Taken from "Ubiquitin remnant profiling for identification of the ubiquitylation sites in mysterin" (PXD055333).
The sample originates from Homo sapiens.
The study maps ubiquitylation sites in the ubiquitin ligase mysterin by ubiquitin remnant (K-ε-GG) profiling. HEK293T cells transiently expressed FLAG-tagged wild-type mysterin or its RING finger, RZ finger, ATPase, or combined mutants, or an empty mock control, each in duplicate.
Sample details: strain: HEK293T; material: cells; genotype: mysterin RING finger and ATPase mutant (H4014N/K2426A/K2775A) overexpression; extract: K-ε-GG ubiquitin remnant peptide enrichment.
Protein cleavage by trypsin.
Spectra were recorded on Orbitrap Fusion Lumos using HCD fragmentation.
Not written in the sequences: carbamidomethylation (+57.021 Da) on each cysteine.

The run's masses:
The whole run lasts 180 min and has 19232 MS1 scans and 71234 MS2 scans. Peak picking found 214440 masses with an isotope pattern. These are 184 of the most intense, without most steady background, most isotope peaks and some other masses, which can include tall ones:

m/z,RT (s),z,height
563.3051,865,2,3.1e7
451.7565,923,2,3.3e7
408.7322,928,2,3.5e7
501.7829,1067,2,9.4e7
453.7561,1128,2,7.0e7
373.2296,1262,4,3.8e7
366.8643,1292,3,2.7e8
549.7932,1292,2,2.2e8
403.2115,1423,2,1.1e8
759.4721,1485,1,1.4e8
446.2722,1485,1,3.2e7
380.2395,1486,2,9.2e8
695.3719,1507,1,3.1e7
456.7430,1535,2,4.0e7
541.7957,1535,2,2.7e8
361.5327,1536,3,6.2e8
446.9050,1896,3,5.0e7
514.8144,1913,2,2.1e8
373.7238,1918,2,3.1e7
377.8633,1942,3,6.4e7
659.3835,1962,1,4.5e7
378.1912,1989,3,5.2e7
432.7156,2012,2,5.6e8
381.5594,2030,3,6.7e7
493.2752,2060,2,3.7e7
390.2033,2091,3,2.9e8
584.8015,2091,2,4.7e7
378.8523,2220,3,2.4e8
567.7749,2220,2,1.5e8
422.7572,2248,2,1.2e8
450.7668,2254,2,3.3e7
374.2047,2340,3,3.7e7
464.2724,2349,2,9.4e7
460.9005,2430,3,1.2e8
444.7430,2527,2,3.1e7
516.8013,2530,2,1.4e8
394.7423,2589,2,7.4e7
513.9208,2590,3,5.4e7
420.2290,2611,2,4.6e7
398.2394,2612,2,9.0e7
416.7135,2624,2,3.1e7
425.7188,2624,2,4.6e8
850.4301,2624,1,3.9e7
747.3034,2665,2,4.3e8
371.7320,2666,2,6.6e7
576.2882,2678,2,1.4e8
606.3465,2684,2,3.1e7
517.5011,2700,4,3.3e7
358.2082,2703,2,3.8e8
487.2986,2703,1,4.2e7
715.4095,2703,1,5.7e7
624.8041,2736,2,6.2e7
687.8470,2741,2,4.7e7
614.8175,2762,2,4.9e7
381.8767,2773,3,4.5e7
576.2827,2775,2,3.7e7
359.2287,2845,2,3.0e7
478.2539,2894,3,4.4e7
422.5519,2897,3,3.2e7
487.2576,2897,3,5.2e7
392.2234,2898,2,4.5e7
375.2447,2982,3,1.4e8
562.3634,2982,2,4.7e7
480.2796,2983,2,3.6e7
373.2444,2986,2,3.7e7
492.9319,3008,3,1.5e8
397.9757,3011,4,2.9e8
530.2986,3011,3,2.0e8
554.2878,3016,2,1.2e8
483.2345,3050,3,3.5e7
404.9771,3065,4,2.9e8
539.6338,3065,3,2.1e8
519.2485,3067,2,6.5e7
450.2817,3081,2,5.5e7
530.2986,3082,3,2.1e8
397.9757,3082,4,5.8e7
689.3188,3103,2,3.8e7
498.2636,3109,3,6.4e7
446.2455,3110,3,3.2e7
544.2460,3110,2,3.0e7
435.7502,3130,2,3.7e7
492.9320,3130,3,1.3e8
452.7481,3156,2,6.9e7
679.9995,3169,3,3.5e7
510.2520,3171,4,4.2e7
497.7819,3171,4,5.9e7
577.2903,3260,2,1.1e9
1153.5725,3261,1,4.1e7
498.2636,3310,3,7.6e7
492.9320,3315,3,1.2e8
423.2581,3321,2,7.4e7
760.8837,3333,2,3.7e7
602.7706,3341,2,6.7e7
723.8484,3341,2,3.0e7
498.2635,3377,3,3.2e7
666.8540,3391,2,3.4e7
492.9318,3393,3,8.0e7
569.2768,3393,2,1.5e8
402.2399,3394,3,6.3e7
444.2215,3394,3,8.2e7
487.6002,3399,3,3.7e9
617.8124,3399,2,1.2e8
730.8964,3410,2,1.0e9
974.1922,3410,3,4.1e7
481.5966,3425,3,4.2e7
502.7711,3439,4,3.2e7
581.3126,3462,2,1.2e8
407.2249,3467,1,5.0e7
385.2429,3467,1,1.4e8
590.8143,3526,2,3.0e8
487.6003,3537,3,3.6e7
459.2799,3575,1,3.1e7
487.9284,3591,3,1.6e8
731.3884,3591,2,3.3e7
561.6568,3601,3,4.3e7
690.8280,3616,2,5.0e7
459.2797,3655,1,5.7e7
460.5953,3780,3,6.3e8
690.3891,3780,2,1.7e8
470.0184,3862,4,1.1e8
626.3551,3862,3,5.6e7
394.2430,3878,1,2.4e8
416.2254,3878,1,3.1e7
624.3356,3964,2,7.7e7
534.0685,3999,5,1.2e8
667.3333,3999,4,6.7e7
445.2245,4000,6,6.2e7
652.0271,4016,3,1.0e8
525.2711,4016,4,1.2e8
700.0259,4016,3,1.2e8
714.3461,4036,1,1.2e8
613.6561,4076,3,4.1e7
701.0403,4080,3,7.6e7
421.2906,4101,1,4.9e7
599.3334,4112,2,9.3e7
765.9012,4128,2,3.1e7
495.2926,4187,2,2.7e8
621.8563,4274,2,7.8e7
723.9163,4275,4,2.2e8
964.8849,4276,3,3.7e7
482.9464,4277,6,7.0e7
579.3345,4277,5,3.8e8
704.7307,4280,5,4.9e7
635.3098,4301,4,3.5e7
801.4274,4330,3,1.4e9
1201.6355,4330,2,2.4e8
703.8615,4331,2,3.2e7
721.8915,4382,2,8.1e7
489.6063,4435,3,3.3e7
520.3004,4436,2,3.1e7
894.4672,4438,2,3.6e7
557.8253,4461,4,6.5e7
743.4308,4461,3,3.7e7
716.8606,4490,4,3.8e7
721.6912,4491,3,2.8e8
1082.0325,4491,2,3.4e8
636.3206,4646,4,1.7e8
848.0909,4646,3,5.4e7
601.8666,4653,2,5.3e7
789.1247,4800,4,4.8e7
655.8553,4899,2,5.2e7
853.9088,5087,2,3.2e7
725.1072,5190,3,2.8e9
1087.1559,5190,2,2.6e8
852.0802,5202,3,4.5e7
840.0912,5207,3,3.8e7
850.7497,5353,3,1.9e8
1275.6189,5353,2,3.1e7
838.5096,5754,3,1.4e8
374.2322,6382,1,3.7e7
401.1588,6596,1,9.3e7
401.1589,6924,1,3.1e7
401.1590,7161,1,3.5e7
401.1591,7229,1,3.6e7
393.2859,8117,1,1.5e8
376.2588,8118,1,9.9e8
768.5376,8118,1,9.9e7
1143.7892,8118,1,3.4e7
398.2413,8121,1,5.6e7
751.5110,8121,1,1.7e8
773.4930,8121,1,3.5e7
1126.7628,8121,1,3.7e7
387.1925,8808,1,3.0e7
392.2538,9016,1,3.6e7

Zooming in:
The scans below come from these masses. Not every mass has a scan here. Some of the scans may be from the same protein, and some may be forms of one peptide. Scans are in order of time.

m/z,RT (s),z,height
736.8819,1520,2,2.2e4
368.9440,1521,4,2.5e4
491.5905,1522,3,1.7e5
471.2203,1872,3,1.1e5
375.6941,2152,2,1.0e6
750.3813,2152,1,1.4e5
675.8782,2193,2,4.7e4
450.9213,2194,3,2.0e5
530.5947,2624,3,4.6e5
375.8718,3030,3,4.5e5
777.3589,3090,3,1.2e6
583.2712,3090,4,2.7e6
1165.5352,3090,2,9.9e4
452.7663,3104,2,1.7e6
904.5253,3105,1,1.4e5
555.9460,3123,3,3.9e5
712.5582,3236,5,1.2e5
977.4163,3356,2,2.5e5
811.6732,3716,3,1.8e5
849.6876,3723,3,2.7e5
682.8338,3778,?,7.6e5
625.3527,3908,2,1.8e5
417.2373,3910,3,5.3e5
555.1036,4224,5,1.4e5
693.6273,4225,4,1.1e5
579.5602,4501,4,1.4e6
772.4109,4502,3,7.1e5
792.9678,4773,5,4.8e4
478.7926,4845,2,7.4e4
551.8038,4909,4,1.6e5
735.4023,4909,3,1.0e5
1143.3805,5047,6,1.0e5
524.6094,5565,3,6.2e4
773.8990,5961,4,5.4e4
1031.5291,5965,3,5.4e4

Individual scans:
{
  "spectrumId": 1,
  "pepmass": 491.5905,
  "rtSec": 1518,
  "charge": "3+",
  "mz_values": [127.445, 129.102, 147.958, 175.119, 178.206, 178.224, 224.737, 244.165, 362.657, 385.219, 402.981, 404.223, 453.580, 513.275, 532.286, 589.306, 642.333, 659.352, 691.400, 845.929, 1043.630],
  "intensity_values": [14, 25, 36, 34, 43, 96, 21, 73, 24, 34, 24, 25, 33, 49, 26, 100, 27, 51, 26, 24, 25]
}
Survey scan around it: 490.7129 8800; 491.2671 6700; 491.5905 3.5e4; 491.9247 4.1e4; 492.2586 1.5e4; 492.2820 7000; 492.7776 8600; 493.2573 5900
Assigned peaks: y1 at 175.12, y3 at 404.22, y4 at 532.29, y5 at 589.31, b3 at 385.22, b4 at 513.28
ID: RLDQEK[+114.0429]GQTQR
How sure: almost certain
Alternative assignments: none close

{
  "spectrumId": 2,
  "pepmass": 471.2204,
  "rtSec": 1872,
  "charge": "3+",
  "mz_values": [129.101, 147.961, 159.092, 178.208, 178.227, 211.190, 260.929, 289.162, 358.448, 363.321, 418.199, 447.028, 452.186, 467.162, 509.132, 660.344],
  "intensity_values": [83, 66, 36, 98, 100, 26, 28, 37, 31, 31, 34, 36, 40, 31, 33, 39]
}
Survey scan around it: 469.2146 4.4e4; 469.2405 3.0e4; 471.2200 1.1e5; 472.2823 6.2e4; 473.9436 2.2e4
Assigned peaks: y2 at 289.16, y3 at 418.20, y4 at 660.34, b5 at 452.19, imm. W at 159.09
ID: HGEGAWNK[+114.0429]ENR
How sure: highly likely
Alternative assignments: none close

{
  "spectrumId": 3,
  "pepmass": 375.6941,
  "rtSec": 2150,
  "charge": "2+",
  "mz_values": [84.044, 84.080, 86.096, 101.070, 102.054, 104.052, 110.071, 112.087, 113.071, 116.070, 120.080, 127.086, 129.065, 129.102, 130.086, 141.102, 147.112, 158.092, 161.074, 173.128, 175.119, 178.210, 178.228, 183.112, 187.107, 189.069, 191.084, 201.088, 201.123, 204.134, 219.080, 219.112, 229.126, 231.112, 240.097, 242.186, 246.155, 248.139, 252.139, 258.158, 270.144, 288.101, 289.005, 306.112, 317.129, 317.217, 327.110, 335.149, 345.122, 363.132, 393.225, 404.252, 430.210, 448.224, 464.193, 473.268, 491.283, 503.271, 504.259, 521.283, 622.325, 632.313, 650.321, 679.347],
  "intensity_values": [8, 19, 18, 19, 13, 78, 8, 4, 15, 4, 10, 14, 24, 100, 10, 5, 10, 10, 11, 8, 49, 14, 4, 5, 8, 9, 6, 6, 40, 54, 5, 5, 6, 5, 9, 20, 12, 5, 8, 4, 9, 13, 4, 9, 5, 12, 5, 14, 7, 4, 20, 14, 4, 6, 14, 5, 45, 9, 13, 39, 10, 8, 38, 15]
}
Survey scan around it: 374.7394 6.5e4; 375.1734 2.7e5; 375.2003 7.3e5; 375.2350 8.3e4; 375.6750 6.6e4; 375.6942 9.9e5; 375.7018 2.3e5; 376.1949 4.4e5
Assigned peaks: y2 at 204.13, y3 at 317.22, y4 at 404.25, y5 at 491.28, y6 at 622.33, y7 at 679.35, b2 at 129.07, y2-17 at 187.11, y5-18 at 473.27, a2 at 101.07, MSS-18 internal at 288.10, MSS internal at 306.11, GMSS internal at 363.13, imm. K-17 at 84.08, imm. L/I at 86.10, imm. M at 104.05
ID: AGMSSLKG
How sure: highly likely
Alternative assignments: none close

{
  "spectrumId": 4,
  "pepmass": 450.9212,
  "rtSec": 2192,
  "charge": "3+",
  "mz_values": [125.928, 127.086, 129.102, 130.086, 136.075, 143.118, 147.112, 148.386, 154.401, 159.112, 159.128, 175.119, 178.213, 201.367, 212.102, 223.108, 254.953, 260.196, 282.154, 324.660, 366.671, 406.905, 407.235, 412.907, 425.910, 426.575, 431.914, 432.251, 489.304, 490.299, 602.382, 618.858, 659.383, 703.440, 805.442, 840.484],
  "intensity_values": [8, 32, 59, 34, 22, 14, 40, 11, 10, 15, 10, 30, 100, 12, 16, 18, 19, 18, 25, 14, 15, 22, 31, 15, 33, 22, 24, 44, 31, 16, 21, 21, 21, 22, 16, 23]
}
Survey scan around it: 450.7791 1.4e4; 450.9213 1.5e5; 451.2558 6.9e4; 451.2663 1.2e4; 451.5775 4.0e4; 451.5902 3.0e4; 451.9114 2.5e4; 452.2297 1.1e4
Assigned peaks: y1 at 147.11, y2 at 260.20, y4 at 489.30, y5 at 602.38, y6 at 703.44, y7 at 840.48, y10^3 at 431.91, b5^2 at 324.66, y1-18 at 129.10, y1-17 at 130.09, b6-17^2 at 366.67, a2 at 127.09
ID: GPNK[+114.0429]HTLTQIK
How sure: almost certain
Alternative assignments: none close

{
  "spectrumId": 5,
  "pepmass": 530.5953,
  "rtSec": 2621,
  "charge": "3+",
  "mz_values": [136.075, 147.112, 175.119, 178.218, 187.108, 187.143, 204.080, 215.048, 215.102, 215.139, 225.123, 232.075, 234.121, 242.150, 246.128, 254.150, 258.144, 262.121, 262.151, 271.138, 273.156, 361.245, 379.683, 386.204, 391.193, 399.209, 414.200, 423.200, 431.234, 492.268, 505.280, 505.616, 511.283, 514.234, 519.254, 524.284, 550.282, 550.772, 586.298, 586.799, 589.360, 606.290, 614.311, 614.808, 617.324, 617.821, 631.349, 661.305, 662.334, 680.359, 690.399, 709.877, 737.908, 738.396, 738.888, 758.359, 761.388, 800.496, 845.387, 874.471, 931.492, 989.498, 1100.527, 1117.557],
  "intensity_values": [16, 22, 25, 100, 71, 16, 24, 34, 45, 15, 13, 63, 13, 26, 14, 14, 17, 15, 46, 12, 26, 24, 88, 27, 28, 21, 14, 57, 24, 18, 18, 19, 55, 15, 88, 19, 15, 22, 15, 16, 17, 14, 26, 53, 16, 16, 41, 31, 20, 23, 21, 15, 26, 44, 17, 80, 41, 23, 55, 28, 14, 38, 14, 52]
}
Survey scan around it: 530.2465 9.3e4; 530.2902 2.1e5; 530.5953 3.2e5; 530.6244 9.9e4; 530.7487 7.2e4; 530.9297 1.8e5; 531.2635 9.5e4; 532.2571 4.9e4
Assigned peaks: y1 at 175.12, y2 at 262.15, y3 at 391.19, y4 at 519.25, y5 at 761.39, y6 at 874.47, y7 at 989.50, y8 at 1117.56, b2 at 232.08, y8-17 at 1100.53, y8-18^2 at 550.28, y8-17^2 at 550.77, y9-18^2 at 614.31, a2 at 204.08
ID: ACLQQDLK[+114.0429]QESR
How sure: almost certain
Alternative assignments: none close

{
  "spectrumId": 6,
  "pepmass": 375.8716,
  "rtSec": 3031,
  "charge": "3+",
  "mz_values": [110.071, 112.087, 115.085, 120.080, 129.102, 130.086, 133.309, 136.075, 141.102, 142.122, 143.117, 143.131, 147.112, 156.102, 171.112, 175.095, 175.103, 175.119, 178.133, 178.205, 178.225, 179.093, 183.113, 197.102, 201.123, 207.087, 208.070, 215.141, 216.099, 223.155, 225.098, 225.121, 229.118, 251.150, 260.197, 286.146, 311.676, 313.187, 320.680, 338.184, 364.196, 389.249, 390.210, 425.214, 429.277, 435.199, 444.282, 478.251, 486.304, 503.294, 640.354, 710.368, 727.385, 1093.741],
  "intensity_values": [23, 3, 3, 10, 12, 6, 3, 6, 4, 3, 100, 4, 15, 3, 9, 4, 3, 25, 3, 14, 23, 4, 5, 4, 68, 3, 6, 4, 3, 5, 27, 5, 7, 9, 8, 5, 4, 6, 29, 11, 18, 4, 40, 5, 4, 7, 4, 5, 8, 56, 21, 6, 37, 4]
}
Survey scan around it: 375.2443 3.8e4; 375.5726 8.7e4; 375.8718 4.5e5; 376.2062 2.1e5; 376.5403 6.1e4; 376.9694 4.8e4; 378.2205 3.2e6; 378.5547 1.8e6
Assigned peaks: y1 at 175.12, y3 at 390.21, y4 at 503.29, y5 at 640.35, y5^2 at 320.68, y6 at 727.39, y6^2 at 364.20, y8^2 at 478.25, b2 at 171.11, y5-18^2 at 311.68, a2 at 143.12, IS-18 internal at 183.11, SH-28 internal at 197.10, IS internal at 201.12, SH-18 internal at 207.09, SQ internal at 216.10, HI-28 internal at 223.16, SH internal at 225.10, LD internal at 229.12, HI internal at 251.15, ISH internal at 338.18, SHIS internal at 425.21, imm. H at 110.07, imm. R-17 at 112.09
ID: GLDISHISQR
How sure: almost certain
Alternative assignments: none close

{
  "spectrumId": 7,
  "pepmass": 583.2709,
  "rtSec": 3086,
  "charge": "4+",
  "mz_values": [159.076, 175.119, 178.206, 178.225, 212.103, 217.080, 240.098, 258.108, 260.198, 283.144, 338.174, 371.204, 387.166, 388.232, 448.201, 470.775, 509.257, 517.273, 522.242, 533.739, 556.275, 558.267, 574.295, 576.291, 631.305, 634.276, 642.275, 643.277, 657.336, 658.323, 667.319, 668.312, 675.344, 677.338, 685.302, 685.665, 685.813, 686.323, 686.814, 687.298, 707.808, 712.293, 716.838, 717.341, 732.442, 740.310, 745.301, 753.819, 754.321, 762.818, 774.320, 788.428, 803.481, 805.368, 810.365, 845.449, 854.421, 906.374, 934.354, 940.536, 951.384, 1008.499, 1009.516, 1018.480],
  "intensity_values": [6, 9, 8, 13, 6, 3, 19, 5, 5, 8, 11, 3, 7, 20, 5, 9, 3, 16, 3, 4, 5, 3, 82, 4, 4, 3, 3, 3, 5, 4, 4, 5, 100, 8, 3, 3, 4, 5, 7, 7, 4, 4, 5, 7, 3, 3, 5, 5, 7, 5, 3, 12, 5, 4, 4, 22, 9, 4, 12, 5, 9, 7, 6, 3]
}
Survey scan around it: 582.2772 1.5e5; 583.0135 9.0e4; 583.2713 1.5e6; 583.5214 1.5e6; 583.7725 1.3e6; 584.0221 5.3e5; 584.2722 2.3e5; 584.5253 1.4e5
Assigned peaks: y1 at 175.12, y3 at 388.23, y4 at 517.27, y5 at 574.30, y6 at 675.34, y6^2 at 338.17, y7 at 788.43, y8 at 845.45, b2 at 258.11, y3-17 at 371.20, y6-18 at 657.34, y6-17 at 658.32, b2-18 at 240.10, b3-18 at 387.17, b6-18 at 774.32, b7-18 at 934.35, b11-18^2 at 762.82, TG internal at 159.08, FYH internal at 448.20
ID: EQFYHSCK[+114.0429]QYGITGENVR
How sure: almost certain
Alternative assignments: none close

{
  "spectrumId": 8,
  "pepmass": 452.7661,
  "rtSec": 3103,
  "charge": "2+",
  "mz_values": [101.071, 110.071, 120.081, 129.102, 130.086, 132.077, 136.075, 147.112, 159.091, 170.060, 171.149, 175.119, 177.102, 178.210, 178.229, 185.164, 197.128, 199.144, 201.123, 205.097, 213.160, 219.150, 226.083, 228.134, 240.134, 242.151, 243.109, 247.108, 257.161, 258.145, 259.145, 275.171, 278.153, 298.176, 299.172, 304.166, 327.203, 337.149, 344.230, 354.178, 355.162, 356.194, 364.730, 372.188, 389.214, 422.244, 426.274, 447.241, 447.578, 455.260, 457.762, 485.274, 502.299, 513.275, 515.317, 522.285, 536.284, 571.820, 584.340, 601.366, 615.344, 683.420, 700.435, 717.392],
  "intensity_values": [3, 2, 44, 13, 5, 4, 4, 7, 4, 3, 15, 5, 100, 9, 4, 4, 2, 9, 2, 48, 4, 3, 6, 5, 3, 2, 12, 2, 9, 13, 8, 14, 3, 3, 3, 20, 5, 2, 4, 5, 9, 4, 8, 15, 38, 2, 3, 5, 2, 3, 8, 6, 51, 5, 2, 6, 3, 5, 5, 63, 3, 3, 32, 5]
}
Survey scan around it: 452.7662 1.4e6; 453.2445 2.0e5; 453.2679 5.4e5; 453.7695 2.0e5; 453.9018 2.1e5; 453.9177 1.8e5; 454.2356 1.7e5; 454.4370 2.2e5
Assigned peaks: y1 at 147.11, y2 at 275.17, y3 at 389.21, y4 at 502.30, y5 at 601.37, y6 at 700.44, b2 at 205.10, b3 at 304.17, y1-18 at 129.10, y1-17 at 130.09, y2-18 at 257.16, y2-17 at 258.15, y3-17 at 372.19, y4-17 at 485.27, y5-17 at 584.34, a2 at 177.10, VV-28 internal at 171.15, VI-28 internal at 185.16, VV internal at 199.14, VI internal at 213.16, IN internal at 228.13, NQ internal at 243.11, VIN internal at 327.20, INQ internal at 356.19, VVIN internal at 426.27, VINQ internal at 455.26, imm. Q at 101.07, imm. F at 120.08
ID: GFVVINQK
How sure: almost certain
Alternative assignments: none close

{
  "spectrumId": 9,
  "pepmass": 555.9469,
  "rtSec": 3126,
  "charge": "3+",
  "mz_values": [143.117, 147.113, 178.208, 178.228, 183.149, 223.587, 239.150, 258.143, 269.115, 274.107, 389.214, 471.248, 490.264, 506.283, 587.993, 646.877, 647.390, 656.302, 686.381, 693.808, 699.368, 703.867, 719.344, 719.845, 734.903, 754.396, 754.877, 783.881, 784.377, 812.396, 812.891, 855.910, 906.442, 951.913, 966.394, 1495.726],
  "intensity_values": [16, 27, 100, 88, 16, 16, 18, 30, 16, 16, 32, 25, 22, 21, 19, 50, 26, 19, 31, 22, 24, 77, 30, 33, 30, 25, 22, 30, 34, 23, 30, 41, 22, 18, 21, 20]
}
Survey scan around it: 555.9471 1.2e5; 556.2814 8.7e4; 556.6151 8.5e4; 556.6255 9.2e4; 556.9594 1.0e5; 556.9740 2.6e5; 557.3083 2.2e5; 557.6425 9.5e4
Relative to scan 8, this peptide measures about 761.30 Da heavier. Recurring here: scan 8's y1 and y3. Shifted by that mass: scan 8's b2 to 966.39 (b9 here).
Assigned peaks: y1 at 147.11, y3 at 389.21, y13^2 at 703.87, y14^2 at 783.88, b9 at 966.39, y2-17 at 258.14, y14^2 M+1 at 784.38
ID: VCGDSDKGFVVINQK
How sure: highly likely
Alternative assignments: none close

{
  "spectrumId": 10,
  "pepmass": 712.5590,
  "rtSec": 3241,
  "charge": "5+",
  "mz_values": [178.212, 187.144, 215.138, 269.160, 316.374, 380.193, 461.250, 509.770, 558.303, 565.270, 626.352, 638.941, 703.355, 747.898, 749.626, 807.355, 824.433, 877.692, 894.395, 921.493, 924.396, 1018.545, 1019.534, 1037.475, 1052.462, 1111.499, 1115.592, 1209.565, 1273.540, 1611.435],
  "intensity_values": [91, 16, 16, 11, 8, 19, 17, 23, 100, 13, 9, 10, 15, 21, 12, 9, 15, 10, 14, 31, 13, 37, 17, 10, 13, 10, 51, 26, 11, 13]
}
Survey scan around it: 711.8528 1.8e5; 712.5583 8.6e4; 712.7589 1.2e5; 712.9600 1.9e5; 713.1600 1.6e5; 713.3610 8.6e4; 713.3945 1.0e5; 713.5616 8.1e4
Assigned peaks: y7 at 824.43, y8 at 921.49, y8^2 at 461.25, y9 at 1018.55, y9^2 at 509.77, y10 at 1115.59, y10^2 at 558.30, y14^2 at 747.90, QPPG internal at 380.19
ID: GAAK[+114.0429]AIASASASASGPCVHQQPPGQPPPPQLSSHR
How sure: about even
Alternative assignments: none close

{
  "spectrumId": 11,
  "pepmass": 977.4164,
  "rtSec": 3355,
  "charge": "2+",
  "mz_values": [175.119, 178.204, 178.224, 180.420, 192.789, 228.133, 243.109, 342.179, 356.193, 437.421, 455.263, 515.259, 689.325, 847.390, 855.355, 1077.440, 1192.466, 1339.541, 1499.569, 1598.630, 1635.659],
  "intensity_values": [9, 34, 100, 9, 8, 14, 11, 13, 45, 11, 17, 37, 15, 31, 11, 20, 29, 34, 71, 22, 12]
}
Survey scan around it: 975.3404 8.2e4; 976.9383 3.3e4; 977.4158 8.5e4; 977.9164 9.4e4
Assigned peaks: y1 at 175.12, y4 at 515.26, y6 at 689.33, y8 at 847.39, y10 at 1077.44, y11 at 1192.47, y12 at 1339.54, y13 at 1499.57, y14 at 1598.63, b2 at 228.13, b3 at 356.19, b4 at 455.26, y15-17^2 at 855.36, NQ internal at 243.11, NQV internal at 342.18
ID: LNQVCFDDDGTSSPQDR
How sure: almost certain
Alternative assignments: none close

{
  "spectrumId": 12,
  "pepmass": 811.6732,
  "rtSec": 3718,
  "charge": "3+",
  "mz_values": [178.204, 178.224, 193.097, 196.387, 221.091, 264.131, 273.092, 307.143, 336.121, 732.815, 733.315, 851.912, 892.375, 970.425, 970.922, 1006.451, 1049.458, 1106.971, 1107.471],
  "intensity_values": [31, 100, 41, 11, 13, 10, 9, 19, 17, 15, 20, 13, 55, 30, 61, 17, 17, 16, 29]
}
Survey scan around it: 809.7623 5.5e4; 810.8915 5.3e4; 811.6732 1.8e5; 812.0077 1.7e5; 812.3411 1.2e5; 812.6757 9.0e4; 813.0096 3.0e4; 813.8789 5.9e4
Assigned peaks: y2 at 307.14, y13^2 at 732.82, y16^2 at 892.38, y18^2 at 970.43, y20^2 at 1049.46, y21^2 at 1106.97, b2 at 221.09, b3 at 336.12, a2 at 193.10, y13^2 M+1 at 733.32, y18^2 M+1 at 970.92, y21^2 M+1 at 1107.47
ID: GYDSAGVGFDGGNDKDWEANACK
How sure: highly likely
Alternative assignments: none close

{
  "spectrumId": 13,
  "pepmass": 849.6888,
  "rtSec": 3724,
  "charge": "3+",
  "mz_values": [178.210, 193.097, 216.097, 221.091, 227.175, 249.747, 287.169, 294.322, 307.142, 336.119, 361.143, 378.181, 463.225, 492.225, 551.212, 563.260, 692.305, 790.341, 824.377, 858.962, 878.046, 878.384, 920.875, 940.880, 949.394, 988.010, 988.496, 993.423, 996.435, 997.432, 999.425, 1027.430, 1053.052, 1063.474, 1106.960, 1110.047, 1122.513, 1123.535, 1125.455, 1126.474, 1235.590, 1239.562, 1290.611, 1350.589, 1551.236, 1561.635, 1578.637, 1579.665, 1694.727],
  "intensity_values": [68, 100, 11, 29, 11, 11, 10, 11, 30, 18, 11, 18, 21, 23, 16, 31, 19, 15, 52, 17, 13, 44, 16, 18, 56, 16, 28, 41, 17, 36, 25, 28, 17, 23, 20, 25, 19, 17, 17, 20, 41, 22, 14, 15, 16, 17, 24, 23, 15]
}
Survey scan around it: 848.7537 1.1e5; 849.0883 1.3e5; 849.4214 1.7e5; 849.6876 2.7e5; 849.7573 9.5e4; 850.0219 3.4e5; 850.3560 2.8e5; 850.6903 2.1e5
Compared with scan 12, the neutral mass is about 114.05 Da heavier. Shared peaks include that scan's b2, b3 and y2. Shifted by that mass, divided by the ion's charge: that scan's y16^2 to 949.39, y18^2 to 1027.43.
Assigned peaks: y2 at 307.14, y3 at 378.18, y4 at 492.23, y5 at 563.26, y6 at 692.31, y7 at 878.38, y8 at 993.42, y10 at 1350.59, y13 at 1578.64, y15^2 at 920.88, y16^2 at 949.39, y18^2 at 1027.43, b2 at 221.09, b3 at 336.12, b6 at 551.21, y13-17 at 1561.64, y16-17^2 at 940.88, a2 at 193.10, SAG internal at 216.10
ID: GYDSAGVGFDGGNDK[+114.0429]DWEANACK
How sure: almost certain
Alternative assignments: none close

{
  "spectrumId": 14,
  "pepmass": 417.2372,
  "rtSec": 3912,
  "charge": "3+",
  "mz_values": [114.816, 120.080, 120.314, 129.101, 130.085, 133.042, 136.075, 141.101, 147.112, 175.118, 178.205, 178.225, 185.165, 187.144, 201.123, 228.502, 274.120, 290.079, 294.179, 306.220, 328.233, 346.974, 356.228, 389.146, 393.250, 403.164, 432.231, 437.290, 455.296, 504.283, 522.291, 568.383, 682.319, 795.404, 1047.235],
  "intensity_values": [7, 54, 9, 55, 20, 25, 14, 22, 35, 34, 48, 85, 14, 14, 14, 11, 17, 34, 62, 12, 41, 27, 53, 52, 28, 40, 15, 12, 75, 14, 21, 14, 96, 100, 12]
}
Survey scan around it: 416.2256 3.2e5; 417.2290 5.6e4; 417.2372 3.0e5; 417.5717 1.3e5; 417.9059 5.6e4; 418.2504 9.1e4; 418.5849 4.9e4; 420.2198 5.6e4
Assigned peaks: y1 at 147.11, y2 at 294.18, y3 at 393.25, y4 at 522.29, y5 at 682.32, y6 at 795.40, y8^2 at 504.28, b2 at 356.23, b3 at 455.30, b4 at 568.38, y1-18 at 129.10, y1-17 at 130.09, b3-18 at 437.29, a2 at 328.23, LC internal at 274.12, CE internal at 290.08, CEV internal at 389.15, LCE internal at 403.16, imm. F at 120.08, imm. C(cam) at 133.04
ID: K[+114.0429]LVLCEVFK
How sure: almost certain
Alternative assignments: none close

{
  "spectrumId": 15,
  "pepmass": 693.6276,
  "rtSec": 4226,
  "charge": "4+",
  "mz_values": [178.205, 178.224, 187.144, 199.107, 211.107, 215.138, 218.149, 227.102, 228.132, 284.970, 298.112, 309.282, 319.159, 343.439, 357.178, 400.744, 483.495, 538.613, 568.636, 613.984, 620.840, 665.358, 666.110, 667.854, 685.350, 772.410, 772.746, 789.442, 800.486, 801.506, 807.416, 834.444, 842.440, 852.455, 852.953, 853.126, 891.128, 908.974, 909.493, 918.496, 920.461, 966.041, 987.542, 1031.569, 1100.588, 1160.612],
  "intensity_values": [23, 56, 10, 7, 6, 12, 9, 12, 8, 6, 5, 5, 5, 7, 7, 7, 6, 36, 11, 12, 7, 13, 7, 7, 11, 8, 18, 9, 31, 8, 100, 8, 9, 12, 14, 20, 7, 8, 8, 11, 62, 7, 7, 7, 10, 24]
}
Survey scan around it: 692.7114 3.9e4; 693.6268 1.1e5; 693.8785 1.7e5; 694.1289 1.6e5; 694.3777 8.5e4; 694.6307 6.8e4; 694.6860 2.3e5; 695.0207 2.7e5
Assigned peaks: y2 at 218.15, y8 at 800.49, y8^2 at 400.74, y15^2 at 852.46, y15^3 at 568.64, y16^2 at 908.97, y20^2 at 1100.59, y21^3 at 772.41, y22^3 at 853.13, y23^4 at 665.36, b2 at 215.14, b7 at 842.44, b11^2 at 667.85, a2 at 187.14, PTAS internal at 357.18, y21^3 M+1 at 772.75, y15^2 M+1 at 852.95
ID: LTK[+114.0429]DGNVLLHEMQIQHPTASLIAK
How sure: highly likely
Alternative assignments: none close

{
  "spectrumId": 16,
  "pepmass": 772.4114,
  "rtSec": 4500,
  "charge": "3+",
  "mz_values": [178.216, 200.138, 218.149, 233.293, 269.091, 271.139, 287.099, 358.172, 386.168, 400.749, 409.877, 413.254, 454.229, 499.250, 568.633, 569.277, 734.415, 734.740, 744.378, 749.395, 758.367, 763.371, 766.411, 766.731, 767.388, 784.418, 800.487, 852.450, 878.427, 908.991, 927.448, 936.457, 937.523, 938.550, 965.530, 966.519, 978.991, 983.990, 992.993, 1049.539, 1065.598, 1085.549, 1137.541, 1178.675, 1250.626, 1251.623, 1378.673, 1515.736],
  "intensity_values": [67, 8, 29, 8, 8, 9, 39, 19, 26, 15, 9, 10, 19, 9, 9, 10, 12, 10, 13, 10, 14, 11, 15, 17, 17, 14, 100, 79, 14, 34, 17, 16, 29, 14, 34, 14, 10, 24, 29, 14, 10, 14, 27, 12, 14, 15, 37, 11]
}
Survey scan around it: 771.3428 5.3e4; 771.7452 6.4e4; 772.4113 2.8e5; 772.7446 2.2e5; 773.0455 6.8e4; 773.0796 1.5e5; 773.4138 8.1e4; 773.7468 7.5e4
Against scan 15, the neutral mass is about 456.27 Da lighter. The peaks in common include scan 15's y2, y8, y8^2, y15^2 and y16^2. Moved by the same mass: that scan's b7 to 386.17 (b4 here).
Assigned peaks: y2 at 218.15, y8 at 800.49, y8^2 at 400.75, y10 at 1065.60, y11 at 1178.68, y15^2 at 852.45, y16^2 at 908.99, y17^2 at 965.53, b3 at 287.10, b4 at 386.17, b5 at 499.25, b7 at 749.40, b8 at 878.43, b10 at 1137.54, b10^2 at 569.28, b11 at 1250.63, b12 at 1378.67, b13 at 1515.74, b13^2 at 758.37, b17^2 at 936.46, b18^2 at 992.99, b19^2 at 1049.54, y2-18 at 200.14, b3-18 at 269.09, b17-18^2 at 927.45, b18-18^2 at 983.99, a4 at 358.17, prec-18^3 at 766.41, prec-17^3 at 766.73, GNV internal at 271.14, b11 M+1 at 1251.62
ID: DGNVLLHEMQIQHPTASLIAK
How sure: almost certain
Alternative assignments: none close

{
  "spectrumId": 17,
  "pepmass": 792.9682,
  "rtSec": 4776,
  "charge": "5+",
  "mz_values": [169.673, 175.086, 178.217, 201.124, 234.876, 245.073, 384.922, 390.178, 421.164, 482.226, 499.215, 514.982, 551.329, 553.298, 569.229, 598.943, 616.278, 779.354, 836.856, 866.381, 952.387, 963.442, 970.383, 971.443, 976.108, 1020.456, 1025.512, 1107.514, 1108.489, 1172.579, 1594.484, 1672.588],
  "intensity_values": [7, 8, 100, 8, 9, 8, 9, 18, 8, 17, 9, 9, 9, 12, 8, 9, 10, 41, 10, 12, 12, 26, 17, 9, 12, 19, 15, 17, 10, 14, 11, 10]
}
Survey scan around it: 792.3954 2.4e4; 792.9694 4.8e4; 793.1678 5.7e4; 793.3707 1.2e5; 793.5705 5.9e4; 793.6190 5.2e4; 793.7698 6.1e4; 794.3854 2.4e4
Assigned peaks: y6 at 779.35, y6^2 at 390.18, y7 at 866.38, y8 at 963.44, y9 at 1020.46, b4 at 569.23, b8 at 970.38, PSPAE internal at 482.23, PEGVAV internal at 553.30
ID: HHYMDGQTPCLFVSSK[+114.0429]ADLPEGVAVSGPSPAEFCR
How sure: about even
Alternative assignments: none close

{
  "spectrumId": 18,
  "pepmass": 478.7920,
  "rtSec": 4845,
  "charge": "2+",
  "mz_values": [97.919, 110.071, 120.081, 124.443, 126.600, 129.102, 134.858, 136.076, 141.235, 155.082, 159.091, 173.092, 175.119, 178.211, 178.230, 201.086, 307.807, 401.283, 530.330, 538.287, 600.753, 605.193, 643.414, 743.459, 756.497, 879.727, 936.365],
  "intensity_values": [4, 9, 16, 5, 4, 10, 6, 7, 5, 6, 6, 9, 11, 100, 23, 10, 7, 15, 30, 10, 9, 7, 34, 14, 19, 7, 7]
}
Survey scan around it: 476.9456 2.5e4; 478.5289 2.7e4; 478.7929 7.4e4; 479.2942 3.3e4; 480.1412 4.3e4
Assigned peaks: y1 at 175.12, y3 at 401.28, y4 at 530.33, y5 at 643.41, y6 at 756.50, b2 at 201.09, b5-18 at 538.29, a2 at 173.09
ID: EALLELLR
How sure: almost certain
Alternative assignments: none close

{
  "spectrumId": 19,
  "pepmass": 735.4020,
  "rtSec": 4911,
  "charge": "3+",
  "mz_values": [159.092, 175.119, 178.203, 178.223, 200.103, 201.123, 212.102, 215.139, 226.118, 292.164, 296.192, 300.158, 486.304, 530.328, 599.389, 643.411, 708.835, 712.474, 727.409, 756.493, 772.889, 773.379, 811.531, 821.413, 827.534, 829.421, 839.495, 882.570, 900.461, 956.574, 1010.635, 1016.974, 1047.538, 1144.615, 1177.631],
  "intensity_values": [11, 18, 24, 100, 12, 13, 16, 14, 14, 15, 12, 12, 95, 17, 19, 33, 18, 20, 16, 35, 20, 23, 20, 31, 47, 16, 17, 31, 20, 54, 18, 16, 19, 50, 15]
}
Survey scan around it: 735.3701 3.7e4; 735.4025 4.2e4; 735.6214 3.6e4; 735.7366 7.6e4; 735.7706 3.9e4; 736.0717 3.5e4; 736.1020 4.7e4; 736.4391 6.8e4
Compared with scan 18, the neutral mass is about 1247.61 Da heavier. The peaks in common include scan 18's y1, y4, y5 and y6.
Assigned peaks: y1 at 175.12, y4 at 530.33, y5 at 643.41, y6 at 756.49, y7 at 827.53, y8 at 956.57, b2 at 292.16, b14-17^2 at 829.42
ID: YKADLATDQK[+114.0429]EALLELLR
How sure: highly likely
Alternative assignments: none close

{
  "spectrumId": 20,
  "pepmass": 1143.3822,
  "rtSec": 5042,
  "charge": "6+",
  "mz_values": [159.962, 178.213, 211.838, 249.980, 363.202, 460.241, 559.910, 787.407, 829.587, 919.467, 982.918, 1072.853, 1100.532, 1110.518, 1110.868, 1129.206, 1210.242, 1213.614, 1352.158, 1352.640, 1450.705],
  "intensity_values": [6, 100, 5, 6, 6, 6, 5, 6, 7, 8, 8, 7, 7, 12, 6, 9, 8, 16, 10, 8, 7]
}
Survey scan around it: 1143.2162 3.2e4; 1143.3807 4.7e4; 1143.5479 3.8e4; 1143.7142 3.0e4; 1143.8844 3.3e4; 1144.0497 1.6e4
Assigned peaks: no ion series assigned
ID: no confident match

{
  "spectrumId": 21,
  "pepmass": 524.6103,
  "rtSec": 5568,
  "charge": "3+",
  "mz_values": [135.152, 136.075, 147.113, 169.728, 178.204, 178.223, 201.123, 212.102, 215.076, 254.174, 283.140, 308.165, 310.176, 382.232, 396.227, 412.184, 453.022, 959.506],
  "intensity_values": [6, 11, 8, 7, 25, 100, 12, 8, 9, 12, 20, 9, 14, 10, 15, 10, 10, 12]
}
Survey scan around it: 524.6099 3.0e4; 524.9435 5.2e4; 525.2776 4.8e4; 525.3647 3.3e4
Assigned peaks: no ion series assigned
ID: unknown

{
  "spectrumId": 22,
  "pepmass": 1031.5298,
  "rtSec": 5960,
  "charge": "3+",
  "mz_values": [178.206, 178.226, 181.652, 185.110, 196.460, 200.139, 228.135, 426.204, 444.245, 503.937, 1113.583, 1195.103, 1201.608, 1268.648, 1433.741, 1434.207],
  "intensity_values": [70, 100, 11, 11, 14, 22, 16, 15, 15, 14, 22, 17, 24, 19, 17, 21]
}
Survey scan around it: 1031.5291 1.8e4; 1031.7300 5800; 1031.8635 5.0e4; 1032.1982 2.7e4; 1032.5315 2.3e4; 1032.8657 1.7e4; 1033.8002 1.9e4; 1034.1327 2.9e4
Assigned peaks: y4 at 444.25, y11 at 1201.61, y19^2 at 1113.58, y20^2 at 1195.10, y21^2 at 1268.65, b2 at 228.14, y13-18 at 1433.74, b4-18 at 426.20, a2 at 200.14
ID: NISELFYYAQK[+114.0429]AVLHPTAPLYDPEAK
How sure: about even
Alternative assignments: none close

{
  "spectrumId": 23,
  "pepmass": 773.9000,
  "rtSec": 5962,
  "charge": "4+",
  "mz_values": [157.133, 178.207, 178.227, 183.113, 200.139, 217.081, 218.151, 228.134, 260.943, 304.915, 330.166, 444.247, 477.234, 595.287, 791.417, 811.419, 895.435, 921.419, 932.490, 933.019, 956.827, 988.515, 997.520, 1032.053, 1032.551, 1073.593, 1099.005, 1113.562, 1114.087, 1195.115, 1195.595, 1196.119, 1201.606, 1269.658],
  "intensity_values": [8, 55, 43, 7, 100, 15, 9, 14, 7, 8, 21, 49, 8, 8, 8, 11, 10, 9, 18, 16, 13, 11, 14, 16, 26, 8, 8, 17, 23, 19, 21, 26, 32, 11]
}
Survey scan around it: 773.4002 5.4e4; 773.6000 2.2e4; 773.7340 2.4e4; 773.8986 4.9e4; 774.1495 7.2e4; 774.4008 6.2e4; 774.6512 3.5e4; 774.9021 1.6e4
Assigned peaks: y2 at 218.15, y4 at 444.25, y8 at 932.49, y11 at 1201.61, y18^2 at 1032.05, y20^2 at 1195.12, b2 at 228.13, y3-17 at 330.17, a2 at 200.14, SE internal at 217.08, SELF internal at 477.23, y18^2 M+1 at 1032.55
ID: NISELFYYAQK[+114.0429]AVLHPTAPLYDPEAK
How sure: highly likely
Alternative assignments: none close

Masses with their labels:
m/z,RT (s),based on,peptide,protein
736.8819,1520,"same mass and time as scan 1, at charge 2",RLDQEK[+114.0429]GQTQR,RHOT2
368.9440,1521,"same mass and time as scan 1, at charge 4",RLDQEK[+114.0429]GQTQR,RHOT2
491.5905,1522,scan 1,RLDQEK[+114.0429]GQTQR,RHOT2
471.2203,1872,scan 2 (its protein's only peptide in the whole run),HGEGAWNK[+114.0429]ENR,BPGM (rests on one peptide)
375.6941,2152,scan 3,AGMSSLKG,CCT6A
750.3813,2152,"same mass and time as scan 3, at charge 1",AGMSSLKG,CCT6A
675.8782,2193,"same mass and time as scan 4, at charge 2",GPNK[+114.0429]HTLTQIK,CCT6A
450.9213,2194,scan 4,GPNK[+114.0429]HTLTQIK,CCT6A
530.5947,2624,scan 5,ACLQQDLK[+114.0429]QESR,CHD1L
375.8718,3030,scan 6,GLDISHISQR,NUP93
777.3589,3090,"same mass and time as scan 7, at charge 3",EQFYHSCK[+114.0429]QYGITGENVR,CDK5RAP3
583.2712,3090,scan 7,EQFYHSCK[+114.0429]QYGITGENVR,CDK5RAP3
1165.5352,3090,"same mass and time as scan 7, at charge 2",EQFYHSCK[+114.0429]QYGITGENVR,CDK5RAP3
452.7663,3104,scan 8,GFVVINQK,CCT6A (or a close relative)
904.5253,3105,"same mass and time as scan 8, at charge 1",GFVVINQK,CCT6A (or a close relative)
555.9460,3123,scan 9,VCGDSDKGFVVINQK,CCT6A
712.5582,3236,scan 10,GAAK[+114.0429]AIASASASASGPCVHQQPPGQPPPPQLSSHR (uncertain),"SLC35A2 (or a close relative), if the peptide is right"
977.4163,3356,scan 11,LNQVCFDDDGTSSPQDR,NUP93
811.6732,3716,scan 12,GYDSAGVGFDGGNDKDWEANACK,GFPT1
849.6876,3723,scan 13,GYDSAGVGFDGGNDK[+114.0429]DWEANACK,GFPT1
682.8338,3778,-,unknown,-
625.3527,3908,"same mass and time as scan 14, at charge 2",K[+114.0429]LVLCEVFK,GLUL
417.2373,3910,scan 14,K[+114.0429]LVLCEVFK,GLUL
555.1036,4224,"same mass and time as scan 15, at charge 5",LTK[+114.0429]DGNVLLHEMQIQHPTASLIAK,CCT6A
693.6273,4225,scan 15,LTK[+114.0429]DGNVLLHEMQIQHPTASLIAK,CCT6A
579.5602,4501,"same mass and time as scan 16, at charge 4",DGNVLLHEMQIQHPTASLIAK,CCT6A
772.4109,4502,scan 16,DGNVLLHEMQIQHPTASLIAK,CCT6A
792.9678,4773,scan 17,HHYMDGQTPCLFVSSK[+114.0429]ADLPEGVAVSGPSPAEFCR (uncertain),"RHOT2, if the peptide is right"
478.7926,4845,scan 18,EALLELLR,BYSL
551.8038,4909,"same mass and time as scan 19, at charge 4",YKADLATDQK[+114.0429]EALLELLR,BYSL
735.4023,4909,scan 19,YKADLATDQK[+114.0429]EALLELLR,BYSL
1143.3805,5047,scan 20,unknown,-
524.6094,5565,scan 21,unknown,-
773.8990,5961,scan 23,NISELFYYAQK[+114.0429]AVLHPTAPLYDPEAK,RHOT2
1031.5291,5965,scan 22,NISELFYYAQK[+114.0429]AVLHPTAPLYDPEAK (uncertain),"RHOT2, if the peptide is right"

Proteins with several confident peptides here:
- Scans 1 and 23: 2 peptides of Mitochondrial Rho GTPase 2 (RHOT2, Q8IXI1). These scans cover residues 154-179 and 404-414 of its 618 residues. Scans 17 and 22 may belong here too.
- Scans 3, 4, 8, 9, 15 and 16: 6 peptides of T-complex protein 1 subunit zeta (CCT6A, P40227). These scans cover residues 56-79, 281-295, 378-388 and 524-531 of its 531 residues. 1 of the peptides could also come from a close relative.
- Scans 6 and 11: 2 peptides of Nuclear pore complex protein Nup93 (NUP93, Q8N1F7). These scans cover residues 68-77 and 418-434 of its 819 residues.
- Scans 18 and 19: 2 peptides of Bystin (BYSL, Q13895). These scans cover residues 389-406 of its 437 residues.